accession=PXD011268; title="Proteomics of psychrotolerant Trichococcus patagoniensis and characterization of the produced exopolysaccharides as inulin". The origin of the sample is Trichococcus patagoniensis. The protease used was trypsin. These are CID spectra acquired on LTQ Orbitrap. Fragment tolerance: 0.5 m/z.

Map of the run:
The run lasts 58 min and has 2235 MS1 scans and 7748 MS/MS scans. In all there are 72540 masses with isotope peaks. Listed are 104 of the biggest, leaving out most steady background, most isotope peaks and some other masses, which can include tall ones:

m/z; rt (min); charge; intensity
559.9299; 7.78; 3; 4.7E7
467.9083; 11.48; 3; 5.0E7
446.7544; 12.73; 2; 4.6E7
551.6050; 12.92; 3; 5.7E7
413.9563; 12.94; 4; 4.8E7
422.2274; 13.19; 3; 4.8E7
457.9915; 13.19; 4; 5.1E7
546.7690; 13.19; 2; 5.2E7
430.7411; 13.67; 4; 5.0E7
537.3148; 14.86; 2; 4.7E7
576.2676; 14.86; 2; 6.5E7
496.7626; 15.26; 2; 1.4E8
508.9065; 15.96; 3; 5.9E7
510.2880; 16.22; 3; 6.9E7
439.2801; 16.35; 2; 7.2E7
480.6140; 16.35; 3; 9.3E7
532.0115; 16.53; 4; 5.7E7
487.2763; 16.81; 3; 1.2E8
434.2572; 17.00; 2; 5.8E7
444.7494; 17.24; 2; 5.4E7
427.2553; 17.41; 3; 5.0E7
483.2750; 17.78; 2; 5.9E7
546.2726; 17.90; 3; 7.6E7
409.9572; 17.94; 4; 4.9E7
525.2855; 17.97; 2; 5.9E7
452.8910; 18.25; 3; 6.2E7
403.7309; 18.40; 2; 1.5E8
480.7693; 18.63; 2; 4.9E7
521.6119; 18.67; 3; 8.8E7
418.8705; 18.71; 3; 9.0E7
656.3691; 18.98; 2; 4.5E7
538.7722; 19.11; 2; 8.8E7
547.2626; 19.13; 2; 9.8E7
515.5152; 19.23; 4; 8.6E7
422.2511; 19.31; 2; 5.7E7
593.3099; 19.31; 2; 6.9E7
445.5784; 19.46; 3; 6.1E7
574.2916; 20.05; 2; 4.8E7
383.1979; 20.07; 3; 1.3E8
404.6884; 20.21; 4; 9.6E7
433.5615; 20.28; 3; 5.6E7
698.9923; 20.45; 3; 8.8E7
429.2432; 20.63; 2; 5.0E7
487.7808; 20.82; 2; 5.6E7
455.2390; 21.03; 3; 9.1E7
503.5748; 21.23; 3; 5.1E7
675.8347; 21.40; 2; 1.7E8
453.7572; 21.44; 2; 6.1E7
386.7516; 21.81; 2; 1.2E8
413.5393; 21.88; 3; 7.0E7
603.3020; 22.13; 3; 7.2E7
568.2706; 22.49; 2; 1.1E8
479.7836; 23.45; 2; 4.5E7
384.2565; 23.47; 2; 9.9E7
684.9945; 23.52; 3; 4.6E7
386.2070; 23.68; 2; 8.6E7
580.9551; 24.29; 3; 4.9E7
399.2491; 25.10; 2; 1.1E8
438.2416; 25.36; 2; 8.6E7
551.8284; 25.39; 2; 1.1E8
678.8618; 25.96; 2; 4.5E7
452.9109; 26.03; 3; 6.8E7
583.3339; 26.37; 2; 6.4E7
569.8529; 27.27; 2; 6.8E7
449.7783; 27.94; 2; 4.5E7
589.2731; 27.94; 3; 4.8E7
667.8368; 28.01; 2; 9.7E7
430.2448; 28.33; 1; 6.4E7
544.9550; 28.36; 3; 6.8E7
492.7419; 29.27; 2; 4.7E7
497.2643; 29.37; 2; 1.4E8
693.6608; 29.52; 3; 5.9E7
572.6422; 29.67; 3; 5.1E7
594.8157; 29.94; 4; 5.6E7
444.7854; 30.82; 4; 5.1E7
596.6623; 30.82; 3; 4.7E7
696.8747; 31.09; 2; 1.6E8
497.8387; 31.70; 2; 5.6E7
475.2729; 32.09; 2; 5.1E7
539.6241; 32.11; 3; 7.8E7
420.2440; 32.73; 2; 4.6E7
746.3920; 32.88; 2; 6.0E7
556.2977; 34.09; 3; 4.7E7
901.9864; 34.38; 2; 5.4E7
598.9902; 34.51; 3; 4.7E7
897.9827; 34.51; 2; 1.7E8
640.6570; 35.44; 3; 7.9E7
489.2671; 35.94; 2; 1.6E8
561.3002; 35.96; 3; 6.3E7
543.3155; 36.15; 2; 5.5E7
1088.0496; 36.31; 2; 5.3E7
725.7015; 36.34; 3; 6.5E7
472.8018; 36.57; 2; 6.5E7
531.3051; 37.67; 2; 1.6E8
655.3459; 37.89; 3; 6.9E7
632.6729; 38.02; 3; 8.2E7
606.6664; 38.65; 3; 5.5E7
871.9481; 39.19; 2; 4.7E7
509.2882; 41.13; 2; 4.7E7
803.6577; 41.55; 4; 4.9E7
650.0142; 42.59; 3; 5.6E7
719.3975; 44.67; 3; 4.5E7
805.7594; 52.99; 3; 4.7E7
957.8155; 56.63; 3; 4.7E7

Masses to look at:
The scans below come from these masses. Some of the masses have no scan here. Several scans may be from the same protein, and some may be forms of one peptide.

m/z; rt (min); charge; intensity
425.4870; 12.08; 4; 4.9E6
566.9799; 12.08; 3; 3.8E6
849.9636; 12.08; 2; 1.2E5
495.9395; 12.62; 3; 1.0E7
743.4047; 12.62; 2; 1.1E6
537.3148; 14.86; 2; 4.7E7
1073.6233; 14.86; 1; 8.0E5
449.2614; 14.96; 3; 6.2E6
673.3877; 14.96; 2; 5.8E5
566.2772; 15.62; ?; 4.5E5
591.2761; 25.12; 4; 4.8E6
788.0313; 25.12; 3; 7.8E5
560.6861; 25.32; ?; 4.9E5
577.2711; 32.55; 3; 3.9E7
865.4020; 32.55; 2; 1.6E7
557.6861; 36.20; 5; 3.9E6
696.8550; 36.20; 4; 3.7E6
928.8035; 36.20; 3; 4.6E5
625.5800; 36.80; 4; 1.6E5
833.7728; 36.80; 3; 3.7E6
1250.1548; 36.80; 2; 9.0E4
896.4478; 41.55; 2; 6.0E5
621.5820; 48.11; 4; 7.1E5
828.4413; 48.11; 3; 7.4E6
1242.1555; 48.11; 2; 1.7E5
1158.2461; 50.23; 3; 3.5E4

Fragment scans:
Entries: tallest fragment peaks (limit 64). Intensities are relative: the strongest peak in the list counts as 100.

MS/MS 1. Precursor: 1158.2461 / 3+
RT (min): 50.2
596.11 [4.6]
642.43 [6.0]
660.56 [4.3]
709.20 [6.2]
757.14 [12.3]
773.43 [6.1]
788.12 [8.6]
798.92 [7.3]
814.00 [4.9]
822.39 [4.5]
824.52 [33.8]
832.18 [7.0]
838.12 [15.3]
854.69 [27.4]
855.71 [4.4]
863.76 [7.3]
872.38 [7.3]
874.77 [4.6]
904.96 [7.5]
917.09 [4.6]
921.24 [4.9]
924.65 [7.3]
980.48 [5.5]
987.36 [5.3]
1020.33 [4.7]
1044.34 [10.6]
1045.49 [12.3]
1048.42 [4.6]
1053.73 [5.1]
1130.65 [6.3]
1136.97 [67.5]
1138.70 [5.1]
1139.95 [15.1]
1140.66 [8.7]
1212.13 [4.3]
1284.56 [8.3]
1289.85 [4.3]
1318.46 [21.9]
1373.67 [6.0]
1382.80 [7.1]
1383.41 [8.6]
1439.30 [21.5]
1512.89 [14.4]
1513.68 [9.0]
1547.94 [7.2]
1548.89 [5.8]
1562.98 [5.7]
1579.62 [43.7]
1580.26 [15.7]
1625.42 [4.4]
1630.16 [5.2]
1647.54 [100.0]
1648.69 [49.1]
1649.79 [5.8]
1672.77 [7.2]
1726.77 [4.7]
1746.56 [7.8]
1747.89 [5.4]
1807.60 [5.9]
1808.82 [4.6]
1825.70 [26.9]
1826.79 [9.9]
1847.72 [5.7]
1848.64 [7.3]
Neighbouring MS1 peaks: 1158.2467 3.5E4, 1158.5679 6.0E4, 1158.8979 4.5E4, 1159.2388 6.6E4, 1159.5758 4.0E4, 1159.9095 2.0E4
Fragment ions:
596.11	b6
709.20	b7
757.14	b14++
824.52	y15++
838.12	b8
854.69	b16-H2O++
863.76	b16++
872.38	y8
987.36	y9
1044.34	y10
1045.49	y19++
1048.42	b10-H2O
1130.65	y21++
1284.56	b12
1318.46	y24++
1383.41	b13
1439.30	y26++
1512.89	b28++
1579.62	y29++
1647.54	y15
1648.69	y15 iso1
1672.77	y31++
1726.77	b16
1746.56	y16
1825.70	b17
1826.79	b17 iso1
1847.72	y17
1848.64	y17 iso1
Rank 1: KADPAILEPMM[Oxidation]AVEITVPDDYLGDVMGHVSSR
ID confidence: 45%
Other possibilities: KADPAILEPM[Oxidation]MAVEITVPDDYLGDVMGHVSSR (45%)
The peaks do not settle the modification site.

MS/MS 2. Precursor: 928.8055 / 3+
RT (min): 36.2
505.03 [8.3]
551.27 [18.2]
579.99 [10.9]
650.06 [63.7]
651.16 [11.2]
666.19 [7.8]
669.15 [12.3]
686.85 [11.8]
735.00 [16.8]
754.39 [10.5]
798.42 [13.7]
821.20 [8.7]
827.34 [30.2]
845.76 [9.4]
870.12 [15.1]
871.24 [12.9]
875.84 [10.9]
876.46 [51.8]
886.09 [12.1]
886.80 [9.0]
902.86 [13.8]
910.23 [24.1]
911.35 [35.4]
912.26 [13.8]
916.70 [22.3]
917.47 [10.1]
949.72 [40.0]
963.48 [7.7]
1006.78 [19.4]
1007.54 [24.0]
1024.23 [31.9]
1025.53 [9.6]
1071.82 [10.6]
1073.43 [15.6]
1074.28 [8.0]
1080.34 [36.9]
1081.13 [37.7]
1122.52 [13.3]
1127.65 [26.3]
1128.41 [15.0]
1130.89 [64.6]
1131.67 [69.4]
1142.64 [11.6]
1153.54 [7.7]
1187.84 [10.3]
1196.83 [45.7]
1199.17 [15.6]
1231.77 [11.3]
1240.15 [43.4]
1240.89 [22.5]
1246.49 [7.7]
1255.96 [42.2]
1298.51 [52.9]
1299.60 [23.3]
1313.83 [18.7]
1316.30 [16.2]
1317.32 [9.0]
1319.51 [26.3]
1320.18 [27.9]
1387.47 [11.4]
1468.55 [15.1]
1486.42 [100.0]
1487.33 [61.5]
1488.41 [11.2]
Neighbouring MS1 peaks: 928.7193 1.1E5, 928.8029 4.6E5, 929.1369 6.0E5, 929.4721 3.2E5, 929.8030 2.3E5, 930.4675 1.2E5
Fragment ions:
827.34	y21+++
949.72	y16++ or b17++
1006.78	y17++
1024.23	b9
1073.43	y9
1074.28	y9 iso1
1080.34	y18++
1130.89	y19++
1142.64	b20++
1196.83	y20++
1199.17	b21++
1240.15	y21++
1246.49	b22-H2O++
1255.96	b22++
1298.51	y11
1299.60	y11 iso1
1313.83	y22++
1316.30	b11
1317.32	b11 iso1
1319.51	b23++
1387.47	b12
1468.55	y13 or b13-H2O
1486.42	b13
1487.33	b13 iso1
Rank 1: GTFSMTFDHYEAVPKSVQEEIIKK
ID confidence: 99%

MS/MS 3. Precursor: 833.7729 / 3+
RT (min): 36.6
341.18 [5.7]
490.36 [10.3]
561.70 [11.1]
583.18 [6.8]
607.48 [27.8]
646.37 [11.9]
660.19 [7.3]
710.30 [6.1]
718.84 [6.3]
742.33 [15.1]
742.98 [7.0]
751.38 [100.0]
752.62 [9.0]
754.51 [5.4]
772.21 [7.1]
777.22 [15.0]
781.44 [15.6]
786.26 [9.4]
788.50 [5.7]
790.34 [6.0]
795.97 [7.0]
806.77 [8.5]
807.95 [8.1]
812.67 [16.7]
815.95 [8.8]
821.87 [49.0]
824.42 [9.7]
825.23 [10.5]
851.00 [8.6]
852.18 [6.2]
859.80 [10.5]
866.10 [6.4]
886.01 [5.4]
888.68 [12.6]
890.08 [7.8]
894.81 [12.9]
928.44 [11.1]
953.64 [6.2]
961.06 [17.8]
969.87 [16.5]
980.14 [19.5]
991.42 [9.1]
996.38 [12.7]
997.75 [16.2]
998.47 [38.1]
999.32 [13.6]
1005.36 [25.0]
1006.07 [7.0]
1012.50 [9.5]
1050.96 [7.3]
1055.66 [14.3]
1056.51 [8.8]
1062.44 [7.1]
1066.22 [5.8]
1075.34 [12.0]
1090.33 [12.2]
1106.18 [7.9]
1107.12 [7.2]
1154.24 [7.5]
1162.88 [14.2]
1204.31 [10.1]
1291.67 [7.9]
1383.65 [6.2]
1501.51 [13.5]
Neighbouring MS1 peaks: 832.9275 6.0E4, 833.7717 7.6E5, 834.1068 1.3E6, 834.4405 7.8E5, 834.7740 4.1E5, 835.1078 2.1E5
Fragment ions:
490.36	y4
583.18	b6
646.37	y11++
742.33	y13-H2O++
751.38	y13++
781.44	y7
786.26	b15++
851.00	b16-H2O++
859.80	b16++
886.01	y16-H2O++
888.68	b17++
894.81	y16++
928.44	y8
961.06	b18-H2O++
969.87	b18++
996.38	b19-H2O++
998.47	b10
999.32	b10 iso1
1005.36	b19++
1075.34	y9
1154.24	b22-H2O++
1162.88	b22++
1204.31	y10
1291.67	y11
1501.51	y13
Rank 1: GNAQIVKSSIPLSEM[Oxidation]FGYATTLR
ID confidence: 99%

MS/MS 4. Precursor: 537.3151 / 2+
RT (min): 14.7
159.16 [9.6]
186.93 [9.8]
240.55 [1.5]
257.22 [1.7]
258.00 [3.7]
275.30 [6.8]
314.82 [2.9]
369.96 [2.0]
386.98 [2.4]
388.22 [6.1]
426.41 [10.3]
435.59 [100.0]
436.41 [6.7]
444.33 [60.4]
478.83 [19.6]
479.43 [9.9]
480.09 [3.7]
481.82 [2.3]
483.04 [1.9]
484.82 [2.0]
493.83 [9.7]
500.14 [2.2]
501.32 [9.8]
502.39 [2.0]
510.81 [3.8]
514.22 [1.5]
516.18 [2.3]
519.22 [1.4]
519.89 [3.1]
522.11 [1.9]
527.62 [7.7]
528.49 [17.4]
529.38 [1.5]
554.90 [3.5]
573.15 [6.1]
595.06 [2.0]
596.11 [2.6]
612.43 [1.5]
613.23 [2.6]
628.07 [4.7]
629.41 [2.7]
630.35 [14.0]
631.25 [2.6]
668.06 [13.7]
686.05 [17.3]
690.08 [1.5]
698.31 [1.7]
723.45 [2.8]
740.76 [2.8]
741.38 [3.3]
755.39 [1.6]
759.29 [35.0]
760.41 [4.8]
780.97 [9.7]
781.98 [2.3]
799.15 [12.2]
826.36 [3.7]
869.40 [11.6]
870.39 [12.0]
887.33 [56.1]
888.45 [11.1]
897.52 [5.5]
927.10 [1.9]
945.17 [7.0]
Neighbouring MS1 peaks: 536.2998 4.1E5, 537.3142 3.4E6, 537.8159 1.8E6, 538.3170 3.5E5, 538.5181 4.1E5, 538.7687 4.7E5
Fragment ions:
159.16	a2
186.93	b2
258.00	y2-NH3
275.30	y2
388.22	y3
444.33	y7++ or b4
493.83	y8++
501.32	y4
502.39	y4 iso1
528.49	parent-H2O++
573.15	b5
613.23	y5-NH3
630.35	y5
631.25	y5 iso1
668.06	b6-H2O
686.05	b6
741.38	y6-H2O
759.29	y6
760.41	y6 iso1
799.15	b7
869.40	y7-H2O
870.39	y7-NH3
887.33	y7
888.45	y7 iso1
Rank 1: SVQEEIIKK
ID confidence: 99%

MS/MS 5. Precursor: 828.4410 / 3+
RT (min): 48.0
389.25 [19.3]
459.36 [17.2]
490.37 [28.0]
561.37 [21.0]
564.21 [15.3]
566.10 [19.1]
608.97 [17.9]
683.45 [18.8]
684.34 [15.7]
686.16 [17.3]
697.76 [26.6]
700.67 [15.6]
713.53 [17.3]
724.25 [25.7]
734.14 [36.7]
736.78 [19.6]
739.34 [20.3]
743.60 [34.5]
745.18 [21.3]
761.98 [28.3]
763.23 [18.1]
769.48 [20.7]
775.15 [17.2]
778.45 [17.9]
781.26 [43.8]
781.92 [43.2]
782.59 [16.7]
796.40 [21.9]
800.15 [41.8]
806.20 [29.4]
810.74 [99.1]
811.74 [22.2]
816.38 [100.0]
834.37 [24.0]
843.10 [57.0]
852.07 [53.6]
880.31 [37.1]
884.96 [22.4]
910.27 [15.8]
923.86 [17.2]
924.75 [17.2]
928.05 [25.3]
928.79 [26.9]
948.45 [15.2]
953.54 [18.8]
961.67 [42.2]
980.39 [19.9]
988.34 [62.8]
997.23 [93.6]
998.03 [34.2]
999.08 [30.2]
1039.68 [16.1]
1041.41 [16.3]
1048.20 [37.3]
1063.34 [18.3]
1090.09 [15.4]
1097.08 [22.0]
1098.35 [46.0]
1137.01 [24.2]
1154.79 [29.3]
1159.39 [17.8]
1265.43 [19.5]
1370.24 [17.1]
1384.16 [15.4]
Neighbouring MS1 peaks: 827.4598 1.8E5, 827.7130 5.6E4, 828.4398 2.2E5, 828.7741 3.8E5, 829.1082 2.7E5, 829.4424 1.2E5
Relative to scan 3, this peptide measures about 16.00 Da lighter. The peaks in common include scan 3's y4 and y7. Moved by the same mass, divided by the ion's charge: that scan's b15++ to 778.45, b16++ to 852.07, b17++ to 880.31, b18++ to 961.67, b19++ to 997.23.
Fragment ions:
389.25	y3
490.37	y4
561.37	y5
724.25	y6
743.60	y13++
769.48	b15-H2O++
778.45	b15++
781.26	y7
800.15	y14++
843.10	b16-H2O++ or y15++
852.07	b16++
880.31	b17++
961.67	b18++
997.23	b19++
1041.41	y9-H2O
1048.20	b20++
1098.35	b21++
Rank 1: GNAQIVKSSIPLSEMFGYATTLR
ID confidence: 99%

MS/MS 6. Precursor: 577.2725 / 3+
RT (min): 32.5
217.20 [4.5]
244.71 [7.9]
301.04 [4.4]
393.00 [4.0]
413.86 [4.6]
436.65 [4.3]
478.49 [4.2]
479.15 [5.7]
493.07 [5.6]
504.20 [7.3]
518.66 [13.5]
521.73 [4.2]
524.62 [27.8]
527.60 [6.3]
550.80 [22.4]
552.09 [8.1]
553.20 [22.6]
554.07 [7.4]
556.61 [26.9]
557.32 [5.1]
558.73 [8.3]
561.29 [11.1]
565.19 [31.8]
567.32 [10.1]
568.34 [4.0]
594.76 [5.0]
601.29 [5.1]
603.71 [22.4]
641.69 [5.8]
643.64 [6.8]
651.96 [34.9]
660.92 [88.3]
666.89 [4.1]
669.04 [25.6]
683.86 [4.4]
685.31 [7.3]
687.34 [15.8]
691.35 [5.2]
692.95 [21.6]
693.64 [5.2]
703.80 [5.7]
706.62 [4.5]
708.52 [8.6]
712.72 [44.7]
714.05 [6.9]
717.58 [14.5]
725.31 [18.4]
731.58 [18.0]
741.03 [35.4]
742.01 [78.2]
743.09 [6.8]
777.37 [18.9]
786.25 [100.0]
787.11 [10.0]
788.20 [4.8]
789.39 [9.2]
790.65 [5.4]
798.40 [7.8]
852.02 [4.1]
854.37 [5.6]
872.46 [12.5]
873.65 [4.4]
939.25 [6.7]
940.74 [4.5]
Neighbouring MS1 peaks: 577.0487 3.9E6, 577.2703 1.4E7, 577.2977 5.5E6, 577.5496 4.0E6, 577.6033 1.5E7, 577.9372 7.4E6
Against scan 2, the neutral mass is about 1054.60 Da lighter. Moved by the same mass, divided by the ion's charge: scan 2's y18++ to 553.20 (y9++ here), y19++ to 603.71 (y10++ here), y21++ to 712.72 (y12++ here), y22++ to 786.25 (y13++ here).
Fragment ions:
553.20	y9++
603.71	y10++
712.72	y12++
777.37	y13-H2O++
786.25	y13++
Rank 1: GTFSMTFDHYEAVPK
ID confidence: 98%

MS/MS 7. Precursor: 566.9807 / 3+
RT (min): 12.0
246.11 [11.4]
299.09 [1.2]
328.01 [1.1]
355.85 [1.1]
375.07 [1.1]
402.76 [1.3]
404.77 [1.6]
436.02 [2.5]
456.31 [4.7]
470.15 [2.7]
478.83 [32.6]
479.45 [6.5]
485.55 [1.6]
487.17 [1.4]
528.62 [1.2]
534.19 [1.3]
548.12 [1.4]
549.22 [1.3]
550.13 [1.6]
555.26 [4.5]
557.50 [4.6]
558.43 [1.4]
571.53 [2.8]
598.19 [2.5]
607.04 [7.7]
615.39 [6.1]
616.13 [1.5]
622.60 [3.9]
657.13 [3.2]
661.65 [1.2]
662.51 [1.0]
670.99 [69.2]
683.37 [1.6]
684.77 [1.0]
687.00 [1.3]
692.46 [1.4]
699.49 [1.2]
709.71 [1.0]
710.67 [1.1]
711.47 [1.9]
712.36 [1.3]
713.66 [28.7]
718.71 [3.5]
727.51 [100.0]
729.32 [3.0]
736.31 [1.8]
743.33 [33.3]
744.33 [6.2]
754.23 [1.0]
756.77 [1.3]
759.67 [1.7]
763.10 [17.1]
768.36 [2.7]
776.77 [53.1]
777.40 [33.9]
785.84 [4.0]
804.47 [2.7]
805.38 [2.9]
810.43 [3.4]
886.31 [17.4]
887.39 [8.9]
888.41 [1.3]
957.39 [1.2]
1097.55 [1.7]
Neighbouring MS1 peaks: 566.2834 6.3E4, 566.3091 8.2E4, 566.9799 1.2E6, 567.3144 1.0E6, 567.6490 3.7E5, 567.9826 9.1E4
Fragment ions:
246.11	y2
456.31	b4
478.83	y9++
571.53	b11++
607.04	b12++
622.60	y12++
670.99	b13++
727.51	b14++
729.32	y7
743.33	b7 or y14++
776.77	b15++
Rank 1: GRIEGTEARGNAQIVK
ID confidence: 99%

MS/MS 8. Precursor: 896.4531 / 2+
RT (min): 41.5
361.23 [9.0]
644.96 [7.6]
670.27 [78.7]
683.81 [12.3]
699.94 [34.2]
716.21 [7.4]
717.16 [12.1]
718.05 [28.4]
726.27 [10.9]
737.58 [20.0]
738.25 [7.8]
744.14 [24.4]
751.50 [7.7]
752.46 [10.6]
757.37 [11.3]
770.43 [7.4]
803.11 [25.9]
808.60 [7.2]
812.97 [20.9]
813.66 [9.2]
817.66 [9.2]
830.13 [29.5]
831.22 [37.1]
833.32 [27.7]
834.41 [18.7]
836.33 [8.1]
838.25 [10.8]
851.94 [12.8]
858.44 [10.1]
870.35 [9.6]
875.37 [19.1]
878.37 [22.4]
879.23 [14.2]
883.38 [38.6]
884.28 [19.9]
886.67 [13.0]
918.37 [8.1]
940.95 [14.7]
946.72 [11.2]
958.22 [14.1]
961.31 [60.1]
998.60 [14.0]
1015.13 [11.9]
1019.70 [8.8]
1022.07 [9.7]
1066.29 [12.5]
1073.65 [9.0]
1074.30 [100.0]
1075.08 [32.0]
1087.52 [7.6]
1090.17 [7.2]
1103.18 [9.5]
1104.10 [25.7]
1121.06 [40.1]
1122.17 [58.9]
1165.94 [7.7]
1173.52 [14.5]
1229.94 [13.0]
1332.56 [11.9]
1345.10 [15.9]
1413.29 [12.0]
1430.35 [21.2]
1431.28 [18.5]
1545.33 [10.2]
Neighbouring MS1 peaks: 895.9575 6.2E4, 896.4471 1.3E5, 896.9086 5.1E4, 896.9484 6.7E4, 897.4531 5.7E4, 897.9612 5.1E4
Fragment ions:
361.23	y3
670.27	y6
699.94	b7-NH3
717.16	b7
830.13	b8
833.32	y7
834.41	y7 iso1
838.25	y16++
886.67	parent-H2O++
958.22	b10
961.31	y9
1074.30	y10
1103.18	b11-H2O
1121.06	b11
1173.52	y11
1430.35	b14
1431.28	b14 iso1
1545.33	b15
Rank 1: DAMENGVLAGYPLVDVK at M+1
ID confidence: 45%
Other possibilities: DAMEN[Deamidated]GVLAGYPLVDVK (30%)
The 1 Da shift has two readings: isotope or deamidation.

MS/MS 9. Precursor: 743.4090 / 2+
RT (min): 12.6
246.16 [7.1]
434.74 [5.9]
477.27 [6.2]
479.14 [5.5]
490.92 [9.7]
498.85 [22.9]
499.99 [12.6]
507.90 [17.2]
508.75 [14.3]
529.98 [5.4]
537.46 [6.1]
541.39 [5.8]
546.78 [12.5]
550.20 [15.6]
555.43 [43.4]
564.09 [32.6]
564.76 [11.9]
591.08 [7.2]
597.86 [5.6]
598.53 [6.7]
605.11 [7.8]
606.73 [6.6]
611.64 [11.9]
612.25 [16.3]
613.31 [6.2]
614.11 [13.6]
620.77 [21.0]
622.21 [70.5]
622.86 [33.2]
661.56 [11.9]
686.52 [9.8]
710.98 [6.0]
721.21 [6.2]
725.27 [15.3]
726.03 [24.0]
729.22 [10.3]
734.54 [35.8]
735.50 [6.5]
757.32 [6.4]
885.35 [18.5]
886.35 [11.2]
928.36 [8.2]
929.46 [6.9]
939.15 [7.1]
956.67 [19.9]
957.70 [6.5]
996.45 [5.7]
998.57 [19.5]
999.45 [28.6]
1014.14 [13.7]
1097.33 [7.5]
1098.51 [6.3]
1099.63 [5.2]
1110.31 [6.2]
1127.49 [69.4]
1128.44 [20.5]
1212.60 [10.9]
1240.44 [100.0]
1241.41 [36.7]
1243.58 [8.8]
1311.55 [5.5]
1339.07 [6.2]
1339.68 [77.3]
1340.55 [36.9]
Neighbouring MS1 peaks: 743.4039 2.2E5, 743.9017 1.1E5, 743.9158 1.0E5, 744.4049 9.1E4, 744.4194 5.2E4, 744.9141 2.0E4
Compared with scan 7, the neutral mass is about 213.12 Da lighter. Shared peaks include that scan's y2, y7 and y12++. Shifted by that mass, divided by the ion's charge: scan 7's b13++ to 564.09 (b11++ here), b14++ to 620.77 (b12++ here).
Fragment ions:
246.16	y2
541.39	y5-NH3
564.09	b11++
620.77	b12++
622.21	y12++
729.22	y7
734.54	parent-H2O++
757.32	b7
885.35	y8
886.35	y8 iso1
928.36	b9
956.67	y9
957.70	y9 iso1
999.45	b10
1127.49	b11
1128.44	b11 iso1
1212.60	a12
1240.44	b12
1241.41	b12 iso1
1243.58	y12
1339.68	b13
1340.55	b13 iso1
Rank 1: IEGTEARGNAQIVK
ID confidence: 99%

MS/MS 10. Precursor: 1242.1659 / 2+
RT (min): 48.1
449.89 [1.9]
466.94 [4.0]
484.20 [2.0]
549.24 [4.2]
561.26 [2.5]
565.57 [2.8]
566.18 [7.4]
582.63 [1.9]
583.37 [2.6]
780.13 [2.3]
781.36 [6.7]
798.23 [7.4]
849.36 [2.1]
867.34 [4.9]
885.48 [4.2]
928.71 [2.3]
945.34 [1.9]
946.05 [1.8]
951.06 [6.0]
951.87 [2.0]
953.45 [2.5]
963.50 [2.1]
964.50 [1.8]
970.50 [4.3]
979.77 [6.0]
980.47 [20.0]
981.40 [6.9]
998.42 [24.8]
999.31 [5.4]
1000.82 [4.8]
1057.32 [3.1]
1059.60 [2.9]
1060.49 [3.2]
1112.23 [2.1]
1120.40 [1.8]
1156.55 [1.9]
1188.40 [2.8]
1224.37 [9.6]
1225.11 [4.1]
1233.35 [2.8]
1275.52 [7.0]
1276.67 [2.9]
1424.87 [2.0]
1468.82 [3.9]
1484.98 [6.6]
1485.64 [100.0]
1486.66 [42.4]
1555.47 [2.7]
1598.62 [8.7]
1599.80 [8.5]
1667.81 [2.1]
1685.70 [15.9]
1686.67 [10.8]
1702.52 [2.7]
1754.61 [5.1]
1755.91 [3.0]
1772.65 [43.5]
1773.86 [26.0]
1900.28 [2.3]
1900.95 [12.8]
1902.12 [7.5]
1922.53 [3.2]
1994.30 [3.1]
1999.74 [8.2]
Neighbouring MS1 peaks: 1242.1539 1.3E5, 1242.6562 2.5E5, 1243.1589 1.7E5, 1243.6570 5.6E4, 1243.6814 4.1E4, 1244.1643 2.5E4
Against scan 3, this peptide measures about 15.98 Da lighter. The peaks in common include scan 3's b6 and b10. Shifted by that mass: scan 3's y9 to 1059.60, y10 to 1188.40, y11 to 1275.52, y13 to 1485.64.
Fragment ions:
466.94	b5-NH3
484.20	b5
561.26	y5
566.18	b6-NH3
583.37	b6
780.13	b8-H2O
798.23	b8
867.34	b9-H2O
885.48	b9
951.06	y17++
970.50	a10
980.47	b10-H2O
998.42	b10
999.31	b10 iso1
1059.60	y9
1188.40	y10
1275.52	y11
1276.67	y11 iso1
1485.64	y13
1486.66	y13 iso1
1598.62	y14
1599.80	y14 iso1
1667.81	y15-H2O
1685.70	y15
1686.67	y15 iso1
1754.61	y16-H2O
1772.65	y16
1900.95	y17
1902.12	y17 iso1
1999.74	y18
Rank 1: GNAQIVKSSIPLSEMFGYATTLR
ID confidence: 99%

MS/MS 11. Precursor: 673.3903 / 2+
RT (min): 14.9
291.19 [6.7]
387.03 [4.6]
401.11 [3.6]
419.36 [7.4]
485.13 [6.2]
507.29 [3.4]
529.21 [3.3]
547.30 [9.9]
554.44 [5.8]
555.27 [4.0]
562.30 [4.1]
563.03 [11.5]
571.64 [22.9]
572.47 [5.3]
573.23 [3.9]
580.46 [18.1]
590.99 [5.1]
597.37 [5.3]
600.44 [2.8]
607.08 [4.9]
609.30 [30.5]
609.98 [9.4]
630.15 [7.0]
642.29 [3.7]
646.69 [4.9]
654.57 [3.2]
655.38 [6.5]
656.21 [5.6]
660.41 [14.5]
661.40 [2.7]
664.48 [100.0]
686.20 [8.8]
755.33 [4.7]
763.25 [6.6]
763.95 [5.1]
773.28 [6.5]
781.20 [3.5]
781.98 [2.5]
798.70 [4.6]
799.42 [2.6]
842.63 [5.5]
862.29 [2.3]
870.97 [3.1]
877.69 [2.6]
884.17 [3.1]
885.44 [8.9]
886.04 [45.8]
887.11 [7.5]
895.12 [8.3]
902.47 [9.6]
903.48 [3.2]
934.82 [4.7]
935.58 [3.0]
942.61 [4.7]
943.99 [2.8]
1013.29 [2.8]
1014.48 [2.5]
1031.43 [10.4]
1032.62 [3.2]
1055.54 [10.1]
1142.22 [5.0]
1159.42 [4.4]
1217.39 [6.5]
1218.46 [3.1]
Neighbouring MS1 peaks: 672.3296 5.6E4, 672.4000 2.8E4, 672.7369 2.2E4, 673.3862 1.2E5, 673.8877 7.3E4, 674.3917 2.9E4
Relative to scan 4, the neutral mass is about 272.15 Da heavier. Recurring here: that scan's b6 and b7. Shifted by that mass: scan 4's y2 to 547.30 (y5 here), y3 to 660.41 (y6 here), y5 to 902.47 (y8 here), y6 to 1031.43 (y9 here).
Fragment ions:
291.19	y3
401.11	y4-H2O
419.36	y4
529.21	y5-H2O
547.30	y5
580.46	y10++
642.29	y6-H2O
660.41	y6
661.40	y6 iso1
664.48	parent-H2O++
686.20	b6
799.42	b7
885.44	y8-NH3
902.47	y8
903.48	y8 iso1
1031.43	y9
1032.62	y9 iso1
1055.54	b9
Rank 1: SVQEEIIKKSGK
ID confidence: 99%

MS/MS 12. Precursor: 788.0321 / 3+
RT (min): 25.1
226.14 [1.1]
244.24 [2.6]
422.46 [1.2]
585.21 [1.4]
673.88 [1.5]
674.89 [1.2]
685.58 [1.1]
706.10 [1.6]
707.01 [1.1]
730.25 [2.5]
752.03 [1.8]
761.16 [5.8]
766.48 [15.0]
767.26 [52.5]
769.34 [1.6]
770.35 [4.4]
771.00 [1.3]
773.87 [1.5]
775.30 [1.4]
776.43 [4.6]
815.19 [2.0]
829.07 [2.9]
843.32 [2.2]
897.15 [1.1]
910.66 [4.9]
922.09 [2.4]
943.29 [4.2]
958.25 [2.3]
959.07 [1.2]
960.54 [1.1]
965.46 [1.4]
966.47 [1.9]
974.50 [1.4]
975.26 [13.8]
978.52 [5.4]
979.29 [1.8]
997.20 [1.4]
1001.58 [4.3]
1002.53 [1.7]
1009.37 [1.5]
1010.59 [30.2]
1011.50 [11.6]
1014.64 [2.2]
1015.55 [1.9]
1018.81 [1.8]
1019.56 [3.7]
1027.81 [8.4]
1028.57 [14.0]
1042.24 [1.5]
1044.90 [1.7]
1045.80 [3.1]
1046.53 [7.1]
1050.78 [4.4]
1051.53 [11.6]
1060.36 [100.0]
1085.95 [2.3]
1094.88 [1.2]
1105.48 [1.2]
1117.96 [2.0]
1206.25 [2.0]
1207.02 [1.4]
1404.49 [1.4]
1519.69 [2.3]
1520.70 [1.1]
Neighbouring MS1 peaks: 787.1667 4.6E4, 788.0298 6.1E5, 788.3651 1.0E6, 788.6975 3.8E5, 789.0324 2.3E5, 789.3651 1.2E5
Fragment ions:
244.24	y2
730.25	y19+++
829.07	b15++
843.32	y7
910.66	b16++
958.25	y8
959.07	y8 iso1
975.26	b17++
1001.58	b18-H2O++
1010.59	b18++
1060.36	b19++
1519.69	b14
1520.70	b14 iso1
Rank 1: SSTQGRGTFSM[Oxidation]TFDHYEAVPK
ID confidence: 99%

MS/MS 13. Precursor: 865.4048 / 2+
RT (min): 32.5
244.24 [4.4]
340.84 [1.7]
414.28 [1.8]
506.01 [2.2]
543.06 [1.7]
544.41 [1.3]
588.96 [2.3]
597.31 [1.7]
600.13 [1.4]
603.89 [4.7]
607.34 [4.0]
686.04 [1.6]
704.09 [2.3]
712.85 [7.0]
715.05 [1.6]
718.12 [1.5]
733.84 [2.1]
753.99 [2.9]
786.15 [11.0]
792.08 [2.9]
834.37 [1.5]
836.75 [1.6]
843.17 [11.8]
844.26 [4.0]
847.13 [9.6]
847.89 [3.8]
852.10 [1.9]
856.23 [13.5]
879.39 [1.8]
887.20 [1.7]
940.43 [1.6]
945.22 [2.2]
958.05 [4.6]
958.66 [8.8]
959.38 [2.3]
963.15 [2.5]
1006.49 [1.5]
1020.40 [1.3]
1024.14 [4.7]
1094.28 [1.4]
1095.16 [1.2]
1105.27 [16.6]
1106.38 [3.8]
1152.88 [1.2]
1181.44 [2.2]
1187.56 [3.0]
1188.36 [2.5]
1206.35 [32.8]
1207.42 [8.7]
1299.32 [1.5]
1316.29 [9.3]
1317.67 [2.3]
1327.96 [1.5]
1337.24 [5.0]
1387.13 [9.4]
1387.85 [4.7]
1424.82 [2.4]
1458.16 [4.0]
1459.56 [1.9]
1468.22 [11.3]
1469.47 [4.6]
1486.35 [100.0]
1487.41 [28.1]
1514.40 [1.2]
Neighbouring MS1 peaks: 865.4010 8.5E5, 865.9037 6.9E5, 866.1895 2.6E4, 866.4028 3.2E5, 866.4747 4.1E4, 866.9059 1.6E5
Same neutral mass as scan 6, in a different charge state and at about the same time. Shared peaks include scan 6's y10++, y12++ and y13++.
Fragment ions:
506.01	b5-H2O
543.06	y5
603.89	y10++
712.85	y12++
753.99	b7-H2O
786.15	y13++
792.08	b14++
843.17	y7
844.26	y7 iso1
856.23	parent-H2O++
958.05	y8
1024.14	b9
1105.27	y9
1106.38	y9 iso1
1206.35	y10
1207.42	y10 iso1
1316.29	b11
1337.24	y11
1387.13	b12
1468.22	b13-H2O
1486.35	b13
1487.41	b13 iso1
Rank 1: GTFSMTFDHYEAVPK
ID confidence: 99%

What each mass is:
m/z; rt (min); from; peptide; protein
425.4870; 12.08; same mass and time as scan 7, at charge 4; GRIEGTEARGNAQIVK; fusA
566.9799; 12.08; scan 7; GRIEGTEARGNAQIVK; fusA
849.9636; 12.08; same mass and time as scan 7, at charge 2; GRIEGTEARGNAQIVK; fusA
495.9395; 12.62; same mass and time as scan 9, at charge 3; IEGTEARGNAQIVK; fusA
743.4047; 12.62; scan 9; IEGTEARGNAQIVK; fusA
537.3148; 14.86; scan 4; SVQEEIIKK; fusA
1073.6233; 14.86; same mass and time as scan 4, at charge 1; SVQEEIIKK; fusA
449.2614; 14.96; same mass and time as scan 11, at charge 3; SVQEEIIKKSGK; fusA
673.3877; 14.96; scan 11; SVQEEIIKKSGK; fusA
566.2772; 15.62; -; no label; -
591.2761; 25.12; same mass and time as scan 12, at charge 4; SSTQGRGTFSM[Oxidation]TFDHYEAVPK; fusA
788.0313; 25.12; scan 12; SSTQGRGTFSM[Oxidation]TFDHYEAVPK; fusA
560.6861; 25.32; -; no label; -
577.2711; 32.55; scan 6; GTFSMTFDHYEAVPK; fusA
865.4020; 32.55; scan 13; GTFSMTFDHYEAVPK; fusA
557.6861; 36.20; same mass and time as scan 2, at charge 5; GTFSMTFDHYEAVPKSVQEEIIKK; fusA
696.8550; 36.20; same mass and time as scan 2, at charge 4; GTFSMTFDHYEAVPKSVQEEIIKK; fusA
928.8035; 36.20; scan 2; GTFSMTFDHYEAVPKSVQEEIIKK; fusA
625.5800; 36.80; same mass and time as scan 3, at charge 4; GNAQIVKSSIPLSEM[Oxidation]FGYATTLR; fusA
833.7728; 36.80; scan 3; GNAQIVKSSIPLSEM[Oxidation]FGYATTLR; fusA
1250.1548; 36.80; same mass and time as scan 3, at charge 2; GNAQIVKSSIPLSEM[Oxidation]FGYATTLR; fusA
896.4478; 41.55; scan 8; DAMENGVLAGYPLVDVK at M+1 (only a guess); fusA, if the peptide is right
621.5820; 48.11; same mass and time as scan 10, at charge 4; GNAQIVKSSIPLSEMFGYATTLR; fusA
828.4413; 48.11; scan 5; GNAQIVKSSIPLSEMFGYATTLR; fusA
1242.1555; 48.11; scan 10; GNAQIVKSSIPLSEMFGYATTLR; fusA
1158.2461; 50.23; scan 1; KADPAILEPMM[Oxidation]AVEITVPDDYLGDVMGHVSSR (site uncertain); fusA

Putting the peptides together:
- Scans 1, 2, 3, 4, 5, 6, 7, 9, 10, 11, 12 and 13: 9 peptides of Elongation factor G (fusA, A0A2T5IP98). These scans cover residues 595-626 and 628-692 of its 696 residues. Scan 8 may belong here too.